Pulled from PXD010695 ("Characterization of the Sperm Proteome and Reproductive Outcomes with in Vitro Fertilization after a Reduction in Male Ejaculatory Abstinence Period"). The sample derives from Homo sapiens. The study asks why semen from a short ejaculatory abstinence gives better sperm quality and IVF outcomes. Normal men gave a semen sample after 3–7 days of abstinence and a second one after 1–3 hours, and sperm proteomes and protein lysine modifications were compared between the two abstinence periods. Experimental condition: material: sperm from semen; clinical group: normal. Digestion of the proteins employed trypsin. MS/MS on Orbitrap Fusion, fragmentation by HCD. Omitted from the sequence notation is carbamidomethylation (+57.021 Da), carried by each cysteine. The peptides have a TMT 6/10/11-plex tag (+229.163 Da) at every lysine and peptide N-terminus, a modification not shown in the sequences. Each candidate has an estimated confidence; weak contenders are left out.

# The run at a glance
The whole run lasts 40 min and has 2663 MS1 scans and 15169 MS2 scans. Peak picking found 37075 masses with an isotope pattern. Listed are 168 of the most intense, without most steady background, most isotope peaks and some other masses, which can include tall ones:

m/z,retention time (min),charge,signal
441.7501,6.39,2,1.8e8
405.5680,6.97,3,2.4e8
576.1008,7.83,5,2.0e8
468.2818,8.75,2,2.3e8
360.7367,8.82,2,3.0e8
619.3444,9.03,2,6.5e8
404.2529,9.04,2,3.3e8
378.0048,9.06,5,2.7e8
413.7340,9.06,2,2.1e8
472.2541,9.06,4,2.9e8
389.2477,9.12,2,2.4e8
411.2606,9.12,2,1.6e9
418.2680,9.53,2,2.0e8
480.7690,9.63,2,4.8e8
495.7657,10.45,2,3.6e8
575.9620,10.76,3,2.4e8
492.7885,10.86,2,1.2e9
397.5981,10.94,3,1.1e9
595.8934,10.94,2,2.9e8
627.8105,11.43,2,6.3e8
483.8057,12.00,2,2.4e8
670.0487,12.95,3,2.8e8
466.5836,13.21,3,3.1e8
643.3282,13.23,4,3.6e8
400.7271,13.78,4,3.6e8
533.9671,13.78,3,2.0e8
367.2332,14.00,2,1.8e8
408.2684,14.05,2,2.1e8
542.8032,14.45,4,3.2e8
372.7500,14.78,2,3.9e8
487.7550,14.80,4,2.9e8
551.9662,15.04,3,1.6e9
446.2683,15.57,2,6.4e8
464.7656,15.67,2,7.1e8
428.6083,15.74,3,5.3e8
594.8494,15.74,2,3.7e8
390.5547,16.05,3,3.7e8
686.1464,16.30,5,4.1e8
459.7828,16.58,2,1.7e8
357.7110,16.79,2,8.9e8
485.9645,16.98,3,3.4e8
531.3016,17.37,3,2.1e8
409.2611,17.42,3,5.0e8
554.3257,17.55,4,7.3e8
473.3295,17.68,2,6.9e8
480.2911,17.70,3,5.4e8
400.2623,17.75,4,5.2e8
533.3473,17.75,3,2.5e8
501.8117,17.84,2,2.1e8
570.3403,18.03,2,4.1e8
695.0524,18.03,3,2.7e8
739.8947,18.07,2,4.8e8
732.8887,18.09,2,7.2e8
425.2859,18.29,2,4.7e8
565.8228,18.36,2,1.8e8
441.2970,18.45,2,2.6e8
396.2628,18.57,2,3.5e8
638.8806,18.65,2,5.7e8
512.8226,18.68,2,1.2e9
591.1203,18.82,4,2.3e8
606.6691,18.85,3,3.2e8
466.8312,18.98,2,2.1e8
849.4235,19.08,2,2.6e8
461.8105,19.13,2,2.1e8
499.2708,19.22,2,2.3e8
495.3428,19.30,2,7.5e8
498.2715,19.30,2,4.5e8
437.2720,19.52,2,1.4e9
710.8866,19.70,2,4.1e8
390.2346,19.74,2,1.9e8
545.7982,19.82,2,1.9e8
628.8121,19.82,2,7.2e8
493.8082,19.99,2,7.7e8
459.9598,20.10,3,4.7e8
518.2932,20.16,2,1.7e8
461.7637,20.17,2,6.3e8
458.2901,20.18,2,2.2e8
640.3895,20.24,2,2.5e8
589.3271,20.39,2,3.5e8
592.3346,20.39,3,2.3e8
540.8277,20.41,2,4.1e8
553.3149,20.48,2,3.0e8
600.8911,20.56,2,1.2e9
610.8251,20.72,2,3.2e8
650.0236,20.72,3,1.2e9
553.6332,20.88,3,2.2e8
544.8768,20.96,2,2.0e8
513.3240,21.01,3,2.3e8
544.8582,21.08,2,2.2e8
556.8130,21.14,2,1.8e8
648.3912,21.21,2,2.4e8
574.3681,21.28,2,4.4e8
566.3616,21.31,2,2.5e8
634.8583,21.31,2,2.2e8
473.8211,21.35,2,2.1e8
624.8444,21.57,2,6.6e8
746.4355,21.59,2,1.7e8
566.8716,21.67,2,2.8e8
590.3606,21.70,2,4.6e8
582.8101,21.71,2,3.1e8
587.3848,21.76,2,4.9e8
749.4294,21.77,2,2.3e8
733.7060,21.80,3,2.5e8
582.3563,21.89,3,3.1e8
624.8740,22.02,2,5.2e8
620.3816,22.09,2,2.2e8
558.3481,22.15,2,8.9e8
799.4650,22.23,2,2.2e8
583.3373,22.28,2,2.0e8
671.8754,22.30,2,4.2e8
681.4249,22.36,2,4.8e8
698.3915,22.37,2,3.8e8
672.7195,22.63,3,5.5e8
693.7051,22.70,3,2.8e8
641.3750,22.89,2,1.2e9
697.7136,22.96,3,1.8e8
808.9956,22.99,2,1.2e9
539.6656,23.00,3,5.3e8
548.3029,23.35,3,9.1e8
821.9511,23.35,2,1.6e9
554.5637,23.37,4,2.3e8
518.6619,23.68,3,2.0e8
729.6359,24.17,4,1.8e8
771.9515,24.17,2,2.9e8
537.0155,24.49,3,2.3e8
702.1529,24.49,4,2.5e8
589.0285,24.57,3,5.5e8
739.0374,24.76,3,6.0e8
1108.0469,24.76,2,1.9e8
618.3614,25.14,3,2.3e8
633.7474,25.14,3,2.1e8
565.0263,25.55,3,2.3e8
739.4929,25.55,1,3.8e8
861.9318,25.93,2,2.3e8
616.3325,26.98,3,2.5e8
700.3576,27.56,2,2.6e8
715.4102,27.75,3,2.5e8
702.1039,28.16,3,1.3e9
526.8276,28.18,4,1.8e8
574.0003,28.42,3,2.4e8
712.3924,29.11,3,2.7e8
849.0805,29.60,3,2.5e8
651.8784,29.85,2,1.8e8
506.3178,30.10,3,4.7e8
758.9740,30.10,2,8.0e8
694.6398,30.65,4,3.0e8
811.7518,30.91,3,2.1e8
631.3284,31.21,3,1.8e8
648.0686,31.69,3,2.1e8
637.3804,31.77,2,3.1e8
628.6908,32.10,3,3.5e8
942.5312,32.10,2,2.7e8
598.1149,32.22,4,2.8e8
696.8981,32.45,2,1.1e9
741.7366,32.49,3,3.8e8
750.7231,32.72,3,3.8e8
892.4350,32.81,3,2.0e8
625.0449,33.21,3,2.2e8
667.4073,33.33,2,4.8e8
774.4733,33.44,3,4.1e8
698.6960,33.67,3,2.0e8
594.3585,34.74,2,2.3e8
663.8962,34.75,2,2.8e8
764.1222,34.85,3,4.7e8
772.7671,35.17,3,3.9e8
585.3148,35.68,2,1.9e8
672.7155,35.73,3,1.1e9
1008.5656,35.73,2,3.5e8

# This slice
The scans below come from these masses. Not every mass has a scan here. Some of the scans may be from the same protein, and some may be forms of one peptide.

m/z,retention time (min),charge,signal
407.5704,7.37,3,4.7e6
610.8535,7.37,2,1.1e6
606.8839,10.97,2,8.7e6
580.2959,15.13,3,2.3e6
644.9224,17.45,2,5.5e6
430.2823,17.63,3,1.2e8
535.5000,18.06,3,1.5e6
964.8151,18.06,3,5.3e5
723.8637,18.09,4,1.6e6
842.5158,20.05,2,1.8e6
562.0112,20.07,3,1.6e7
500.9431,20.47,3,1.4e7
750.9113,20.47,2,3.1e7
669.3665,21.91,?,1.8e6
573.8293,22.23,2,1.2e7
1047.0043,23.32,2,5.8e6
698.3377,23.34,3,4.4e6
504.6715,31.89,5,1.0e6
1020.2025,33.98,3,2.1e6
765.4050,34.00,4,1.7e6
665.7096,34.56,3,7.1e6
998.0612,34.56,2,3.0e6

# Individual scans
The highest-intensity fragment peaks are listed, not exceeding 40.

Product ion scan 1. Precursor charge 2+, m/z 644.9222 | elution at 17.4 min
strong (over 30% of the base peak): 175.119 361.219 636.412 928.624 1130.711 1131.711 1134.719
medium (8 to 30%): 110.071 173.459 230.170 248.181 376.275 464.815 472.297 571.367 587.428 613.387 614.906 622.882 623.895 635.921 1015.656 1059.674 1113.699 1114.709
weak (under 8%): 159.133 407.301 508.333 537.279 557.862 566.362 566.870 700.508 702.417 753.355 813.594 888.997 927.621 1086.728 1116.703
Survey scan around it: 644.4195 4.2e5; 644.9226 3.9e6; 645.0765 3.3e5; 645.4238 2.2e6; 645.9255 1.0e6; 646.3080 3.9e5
Match: KIIDSVR [99%]
Protein: Cytoplasmic dynein 1 heavy chain 1 (DYNC1H1, Q14204)
Ion assignments:
ion	m/z
y1	175.12
y3	361.22
y6	702.42
b1	587.43
b2	700.51
b3	813.59
b4	928.62
b4++	464.82
b5	1015.66
b5++	508.33
b6	1114.71
b6++	557.86
a6	1086.73
p-H2O++	635.92
p-NH3++	636.41
intact tag	230.17

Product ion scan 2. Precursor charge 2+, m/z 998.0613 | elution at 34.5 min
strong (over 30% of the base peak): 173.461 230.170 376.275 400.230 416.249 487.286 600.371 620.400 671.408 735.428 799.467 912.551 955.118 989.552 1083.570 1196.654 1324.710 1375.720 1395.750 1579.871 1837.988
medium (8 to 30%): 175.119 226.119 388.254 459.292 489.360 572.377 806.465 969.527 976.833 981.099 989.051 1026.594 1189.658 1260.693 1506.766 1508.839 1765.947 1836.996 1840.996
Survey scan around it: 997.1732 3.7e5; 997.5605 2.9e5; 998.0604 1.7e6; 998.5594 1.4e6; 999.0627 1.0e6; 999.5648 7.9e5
Match: WAIAQLNYADMLK [99%]
Protein: Cytoplasmic dynein 1 heavy chain 1 (DYNC1H1, Q14204)
Ion assignments:
ion	m/z
y1	376.28
y2	489.36
y3	620.40
y4	735.43
y5	806.47
y6	969.53
y7	1083.57
y8	1196.65
y9	1324.71
y10	1395.75
y11	1508.84
y12	1579.87
b1	416.25
b2	487.29
b3	600.37
b4	671.41
b5	799.47
b6	912.55
b7	1026.59
b8	1189.66
b9	1260.69
b10	1375.72
b11	1506.77
a1	388.25
a2	459.29
a3	572.38
p-H2O++	989.05
p-NH3++	989.55
intact tag	230.17

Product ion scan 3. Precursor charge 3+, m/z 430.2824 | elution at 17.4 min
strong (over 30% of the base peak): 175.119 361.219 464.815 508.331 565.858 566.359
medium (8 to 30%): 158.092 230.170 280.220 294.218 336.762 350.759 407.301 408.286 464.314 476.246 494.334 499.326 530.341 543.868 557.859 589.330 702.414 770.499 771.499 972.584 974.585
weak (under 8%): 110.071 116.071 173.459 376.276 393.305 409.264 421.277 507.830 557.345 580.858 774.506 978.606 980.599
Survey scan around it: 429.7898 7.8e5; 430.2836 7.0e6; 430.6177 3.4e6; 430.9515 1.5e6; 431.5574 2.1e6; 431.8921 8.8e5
The same neutral mass as scan 1, in a different charge state and at about the same time. Shared peaks include scan 1's b4++, b5++, y1, y3 and y6.
Match: KIIDSVR [99%]
Protein: Cytoplasmic dynein 1 heavy chain 1 (DYNC1H1, Q14204)
Ion assignments:
ion	m/z
y1	175.12
y3	361.22
y4	476.25
y5	589.33
y6	702.41
b1++	294.22
b2++	350.76
b3++	407.30
b4++	464.82
b5++	508.33
y1-NH3	158.09
b5-H2O++	499.33
intact tag	230.17

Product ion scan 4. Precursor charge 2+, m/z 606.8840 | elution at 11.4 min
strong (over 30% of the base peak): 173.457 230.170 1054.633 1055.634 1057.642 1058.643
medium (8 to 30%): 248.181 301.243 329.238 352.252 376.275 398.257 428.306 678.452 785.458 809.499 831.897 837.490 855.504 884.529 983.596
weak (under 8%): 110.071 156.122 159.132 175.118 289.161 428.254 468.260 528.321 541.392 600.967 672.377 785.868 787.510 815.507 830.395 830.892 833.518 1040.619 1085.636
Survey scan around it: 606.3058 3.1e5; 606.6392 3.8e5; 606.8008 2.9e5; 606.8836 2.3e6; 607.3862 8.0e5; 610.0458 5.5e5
Match: unidentified

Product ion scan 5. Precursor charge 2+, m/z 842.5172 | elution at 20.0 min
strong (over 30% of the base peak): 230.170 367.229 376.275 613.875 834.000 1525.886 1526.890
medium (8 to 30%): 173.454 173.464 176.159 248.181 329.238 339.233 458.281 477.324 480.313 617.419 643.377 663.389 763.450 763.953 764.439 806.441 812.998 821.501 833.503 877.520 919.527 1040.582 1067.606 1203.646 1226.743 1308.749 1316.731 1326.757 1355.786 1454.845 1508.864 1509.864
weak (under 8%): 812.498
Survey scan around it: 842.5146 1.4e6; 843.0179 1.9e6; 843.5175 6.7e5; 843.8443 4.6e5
Match: VEPLRNELQK [90%]
Protein: Cytoplasmic dynein 1 heavy chain 1 (DYNC1H1, Q14204)
Ion assignments:
ion	m/z
y1	376.28
y3	617.42
y8	1226.74
y8++	613.88
y9	1355.79
b1	329.24
b2	458.28
b7	1067.61
b9	1308.75
p-H2O++	833.50
p-NH3++	834.00
intact tag	230.17

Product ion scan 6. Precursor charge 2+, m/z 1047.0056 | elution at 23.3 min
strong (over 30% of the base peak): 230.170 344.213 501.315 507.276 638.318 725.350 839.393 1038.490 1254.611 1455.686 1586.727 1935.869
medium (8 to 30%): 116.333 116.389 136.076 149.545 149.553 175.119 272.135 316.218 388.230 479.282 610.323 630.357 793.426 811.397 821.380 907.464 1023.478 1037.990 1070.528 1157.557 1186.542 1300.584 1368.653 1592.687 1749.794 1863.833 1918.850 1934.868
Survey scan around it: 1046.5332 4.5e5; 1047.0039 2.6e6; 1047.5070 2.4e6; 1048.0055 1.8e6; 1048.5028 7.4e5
Match: NYMSNPSYNYEIVNR [99%]
Protein: Cytoplasmic dynein 1 heavy chain 1 (DYNC1H1, Q14204)
Ion assignments:
ion	m/z
y1	175.12
y3	388.23
y4	501.32
y5	630.36
y6	793.43
y7	907.46
y8	1070.53
y9	1157.56
y10	1254.61
y11	1368.65
y12	1455.69
y13	1586.73
y14	1749.79
b1	344.21
b2	507.28
b3	638.32
b4	725.35
b5	839.39
b7	1023.48
b8	1186.54
b9	1300.58
b11	1592.69
y2-NH3	272.14
b5-H2O	821.38
a1	316.22
a2	479.28
a3	610.32
a5	811.40
p-H2O++	1037.99
p-NH3++	1038.49
Imm-Y	136.08
intact tag	230.17

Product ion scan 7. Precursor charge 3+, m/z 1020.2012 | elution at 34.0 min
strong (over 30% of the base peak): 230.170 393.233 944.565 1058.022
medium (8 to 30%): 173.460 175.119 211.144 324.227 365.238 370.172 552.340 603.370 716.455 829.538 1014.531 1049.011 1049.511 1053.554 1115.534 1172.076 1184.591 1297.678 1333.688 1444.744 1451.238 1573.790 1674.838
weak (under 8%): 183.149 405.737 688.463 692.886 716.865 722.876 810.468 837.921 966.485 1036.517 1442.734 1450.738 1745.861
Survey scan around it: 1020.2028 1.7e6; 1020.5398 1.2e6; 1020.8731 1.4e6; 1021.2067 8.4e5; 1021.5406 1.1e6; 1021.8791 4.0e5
Match: YPLIIDPSGQATEFIMNEYKDR [99%]
Protein: Cytoplasmic dynein 1 heavy chain 1 (DYNC1H1, Q14204)
Ion assignments:
ion	m/z
y1	175.12
y4	810.47
y4++	405.74
y6	1053.55
y7	1184.59
y8	1297.68
y9	1444.74
y9++	722.88
y10	1573.79
y11	1674.84
y11++	837.92
y12	1745.86
y16++	1058.02
y17++	1115.53
y18++	1172.08
y21++	1333.69
b1	393.23
b3	603.37
b4	716.46
b5	829.54
b6	944.57
b21++	1442.73
y6-NH3	1036.52
y16-H2O++	1049.01
y16-NH3++	1049.51
a1	365.24
a4	688.46
p-NH3+++	1014.53
internal-PL-CO	183.15
internal-PL	211.14
internal-PLI	324.23
internal-PSGQ	370.17
internal-PLIID	552.34
intact tag	230.17

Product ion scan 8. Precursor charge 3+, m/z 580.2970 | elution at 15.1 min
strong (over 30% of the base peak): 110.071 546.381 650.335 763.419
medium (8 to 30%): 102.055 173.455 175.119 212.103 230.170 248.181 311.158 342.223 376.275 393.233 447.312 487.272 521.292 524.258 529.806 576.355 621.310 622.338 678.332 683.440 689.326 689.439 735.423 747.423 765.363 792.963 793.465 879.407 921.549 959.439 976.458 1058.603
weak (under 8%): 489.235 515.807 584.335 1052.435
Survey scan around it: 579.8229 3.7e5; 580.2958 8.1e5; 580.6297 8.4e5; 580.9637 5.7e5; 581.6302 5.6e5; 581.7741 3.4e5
Match: YQELPNSGPPHDR [99%]
Protein: Interferon-induced, double-stranded RNA-activated protein kinase (EIF2AK2, P19525)
Ion assignments:
ion	m/z
y1	175.12
y4	524.26
y5	621.31
y5++	311.16
y6	678.33
y7	765.36
y8	879.41
y9	976.46
b1	393.23
b2	521.29
b3	650.34
b4	763.42
y9-NH3	959.44
a3	622.34
a4	735.42
internal-PN	212.10
Imm-E	102.06
Imm-H	110.07
intact tag	230.17

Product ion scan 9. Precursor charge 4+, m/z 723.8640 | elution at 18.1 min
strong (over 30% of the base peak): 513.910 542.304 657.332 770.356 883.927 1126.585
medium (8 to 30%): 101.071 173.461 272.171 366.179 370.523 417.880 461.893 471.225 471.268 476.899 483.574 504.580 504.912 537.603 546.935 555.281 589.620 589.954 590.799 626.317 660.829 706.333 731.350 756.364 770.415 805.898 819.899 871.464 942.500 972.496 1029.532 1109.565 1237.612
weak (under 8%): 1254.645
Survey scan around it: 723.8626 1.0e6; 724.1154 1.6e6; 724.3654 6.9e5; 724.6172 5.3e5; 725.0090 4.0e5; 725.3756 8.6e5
Match: RDDDGALHAACQVQPSATLDAAQPR [99%]
Protein: Extracellular superoxide dismutase [Cu-Zn] (SOD3, P08294)
Ion assignments:
ion	m/z
y2	272.17
y4	471.27
y5	542.30
y6	657.33
y7	770.42
y8	871.46
y9	942.50
y10	1029.53
y11	1126.59
y12	1254.65
b4	731.35
b4++	366.18
b7	972.50
b8++	555.28
b8+++	370.52
b9++	590.80
b10++	626.32
b10+++	417.88
b11++	706.33
b11+++	471.23
b12++	770.36
b12+++	513.91
b13++	819.90
b13+++	546.94
b14++	883.93
b14+++	589.62
y12-NH3	1237.61
Imm-Q	101.07
b14+++ isotope	589.95

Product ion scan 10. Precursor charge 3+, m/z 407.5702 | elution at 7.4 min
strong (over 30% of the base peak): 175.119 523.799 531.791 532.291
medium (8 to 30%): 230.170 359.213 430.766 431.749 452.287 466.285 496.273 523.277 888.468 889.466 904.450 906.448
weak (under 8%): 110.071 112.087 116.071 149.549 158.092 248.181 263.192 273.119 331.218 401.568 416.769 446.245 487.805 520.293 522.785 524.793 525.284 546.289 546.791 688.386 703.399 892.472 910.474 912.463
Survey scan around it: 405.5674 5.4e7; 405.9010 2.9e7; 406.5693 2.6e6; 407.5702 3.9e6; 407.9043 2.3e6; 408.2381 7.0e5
Match: ESGKADR [98%]
Protein: Cytoplasmic dynein 1 heavy chain 1 (DYNC1H1, Q14204)
Ion assignments:
ion	m/z
y1	175.12
y6++	431.75
b1	359.21
b2	446.25
b4++	430.77
b5++	466.29
b6++	523.80
y1-NH3	158.09
y2-NH3	273.12
a1	331.22
p-H2O+++	401.57
Imm-R-NH3	112.09
intact tag	230.17

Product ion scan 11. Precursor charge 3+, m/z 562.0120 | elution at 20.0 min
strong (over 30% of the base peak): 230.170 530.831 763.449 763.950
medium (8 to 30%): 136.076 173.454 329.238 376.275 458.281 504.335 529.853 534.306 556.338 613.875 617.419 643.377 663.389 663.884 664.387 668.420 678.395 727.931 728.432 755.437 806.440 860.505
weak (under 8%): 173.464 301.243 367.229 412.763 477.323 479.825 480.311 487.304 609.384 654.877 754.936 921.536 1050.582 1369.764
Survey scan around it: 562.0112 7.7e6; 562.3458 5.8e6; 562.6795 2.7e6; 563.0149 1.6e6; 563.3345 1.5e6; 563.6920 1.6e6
Same neutral mass as scan 5, at another charge and at about the same time. Shared peaks include that scan's b1, b2, y1, y3 and y8++.
Match: VEPLRNELQK [99%]
Protein: Cytoplasmic dynein 1 heavy chain 1 (DYNC1H1, Q14204)
Ion assignments:
ion	m/z
y1	376.28
y2	504.34
y3	617.42
y5	860.51
y8++	613.88
y9++	678.40
b1	329.24
b2	458.28
b4	668.42
b5++	412.76
b7++	534.31
b9++	654.88
y2-NH3	487.30
b6-NH3	921.54
b7-NH3	1050.58
a1	301.24
p-NH3+++	556.34
intact tag	230.17

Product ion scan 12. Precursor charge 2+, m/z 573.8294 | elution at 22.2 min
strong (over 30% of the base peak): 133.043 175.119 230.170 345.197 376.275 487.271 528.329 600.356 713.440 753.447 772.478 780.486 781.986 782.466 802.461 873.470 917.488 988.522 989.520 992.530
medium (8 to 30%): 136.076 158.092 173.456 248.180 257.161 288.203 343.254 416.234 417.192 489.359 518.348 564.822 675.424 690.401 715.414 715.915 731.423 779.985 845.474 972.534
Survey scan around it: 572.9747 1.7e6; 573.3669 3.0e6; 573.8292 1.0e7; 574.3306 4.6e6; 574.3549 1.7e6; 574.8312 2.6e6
Match: DAALLCVR [99%]
Protein: Outer mitochondrial transmembrane helix translocase (ATAD1, Q8NBU5)
Ion assignments:
ion	m/z
y1	175.12
y6	731.42
y7	802.46
b1	345.20
b2	416.23
b3	487.27
b4	600.36
b5	713.44
b6	873.47
b7	972.53
y1-NH3	158.09
y2-NH3	257.16
y3-NH3	417.19
a6	845.47
p-H2O++	564.82
Imm-C(cam)	133.04
intact tag	230.17

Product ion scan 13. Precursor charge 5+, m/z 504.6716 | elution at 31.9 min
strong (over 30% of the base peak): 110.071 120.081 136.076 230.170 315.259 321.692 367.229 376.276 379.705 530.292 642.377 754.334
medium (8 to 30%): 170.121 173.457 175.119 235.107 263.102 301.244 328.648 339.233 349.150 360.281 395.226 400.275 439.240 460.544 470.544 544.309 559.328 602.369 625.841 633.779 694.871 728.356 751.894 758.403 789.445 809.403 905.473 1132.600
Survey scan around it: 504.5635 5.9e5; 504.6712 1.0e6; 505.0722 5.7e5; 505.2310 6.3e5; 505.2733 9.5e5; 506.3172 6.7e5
Match: HYLDFINHYANLFHEK [99%]
Protein: Cytoplasmic dynein 1 heavy chain 1 (DYNC1H1, Q14204)
Ion assignments:
ion	m/z
y1	376.28
y3	642.38
y3++	321.69
y4	789.45
y4++	395.23
y7++	544.31
y8++	625.84
b1	367.23
b2	530.29
b4	758.40
b4++	379.71
b5	905.47
b7	1132.60
b11++	809.40
a1	339.23
internal-YA	235.11
internal-DF	263.10
internal-YAN	349.15
Imm-H	110.07
Imm-F	120.08
Imm-Y	136.08
intact tag	230.17

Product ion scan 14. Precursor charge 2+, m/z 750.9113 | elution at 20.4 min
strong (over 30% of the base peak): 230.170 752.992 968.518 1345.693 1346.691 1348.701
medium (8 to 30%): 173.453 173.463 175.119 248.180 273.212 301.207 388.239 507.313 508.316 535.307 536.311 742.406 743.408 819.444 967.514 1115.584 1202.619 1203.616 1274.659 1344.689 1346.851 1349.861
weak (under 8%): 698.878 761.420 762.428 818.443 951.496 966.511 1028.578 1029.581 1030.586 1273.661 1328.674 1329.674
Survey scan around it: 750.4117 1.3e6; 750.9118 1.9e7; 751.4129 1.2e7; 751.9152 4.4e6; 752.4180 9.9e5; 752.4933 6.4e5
Match: ASFPQGPIGGANR [90%]
Protein: Acyl-protein thioesterase 1 (LYPLA1, O75608)
Ion assignments:
ion	m/z
y1	175.12
y10	966.51
b1	301.21
b2	388.24
b3	535.31
a1	273.21
a3	507.31
intact tag	230.17

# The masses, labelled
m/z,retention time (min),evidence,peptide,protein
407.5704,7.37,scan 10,ESGKADR,DYNC1H1
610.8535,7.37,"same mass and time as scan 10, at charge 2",ESGKADR,DYNC1H1
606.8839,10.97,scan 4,no label,-
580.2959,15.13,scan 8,YQELPNSGPPHDR,EIF2AK2
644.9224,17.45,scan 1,KIIDSVR,DYNC1H1
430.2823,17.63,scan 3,KIIDSVR,DYNC1H1
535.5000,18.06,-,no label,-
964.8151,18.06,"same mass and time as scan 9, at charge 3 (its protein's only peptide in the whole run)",RDDDGALHAACQVQPSATLDAAQPR,SOD3 (rests on one peptide)
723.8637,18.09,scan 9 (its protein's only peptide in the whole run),RDDDGALHAACQVQPSATLDAAQPR,SOD3 (rests on one peptide)
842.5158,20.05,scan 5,VEPLRNELQK,DYNC1H1
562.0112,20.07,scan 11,VEPLRNELQK,DYNC1H1
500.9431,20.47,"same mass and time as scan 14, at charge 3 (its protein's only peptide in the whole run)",ASFPQGPIGGANR,LYPLA1 (rests on one peptide)
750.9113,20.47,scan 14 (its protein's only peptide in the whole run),ASFPQGPIGGANR,LYPLA1 (rests on one peptide)
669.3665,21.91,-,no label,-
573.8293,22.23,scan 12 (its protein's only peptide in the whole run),DAALLCVR,ATAD1 (rests on one peptide)
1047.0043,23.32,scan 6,NYMSNPSYNYEIVNR,DYNC1H1
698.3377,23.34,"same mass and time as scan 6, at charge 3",NYMSNPSYNYEIVNR,DYNC1H1
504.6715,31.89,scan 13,HYLDFINHYANLFHEK,DYNC1H1
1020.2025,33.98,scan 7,YPLIIDPSGQATEFIMNEYKDR,DYNC1H1
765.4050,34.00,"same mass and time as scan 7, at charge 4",YPLIIDPSGQATEFIMNEYKDR,DYNC1H1
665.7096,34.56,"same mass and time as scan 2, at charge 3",WAIAQLNYADMLK,DYNC1H1
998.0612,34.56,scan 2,WAIAQLNYADMLK,DYNC1H1

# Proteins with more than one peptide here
- Scans 1, 2, 3, 5, 6, 7, 10, 11 and 13: 7 peptides of Cytoplasmic dynein 1 heavy chain 1 (DYNC1H1, Q14204). These scans cover residues 167-173, 2286-2292, 3175-3190, 3370-3384, 3395-3407, 3409-3418 and 3586-3607 of its 4646 residues.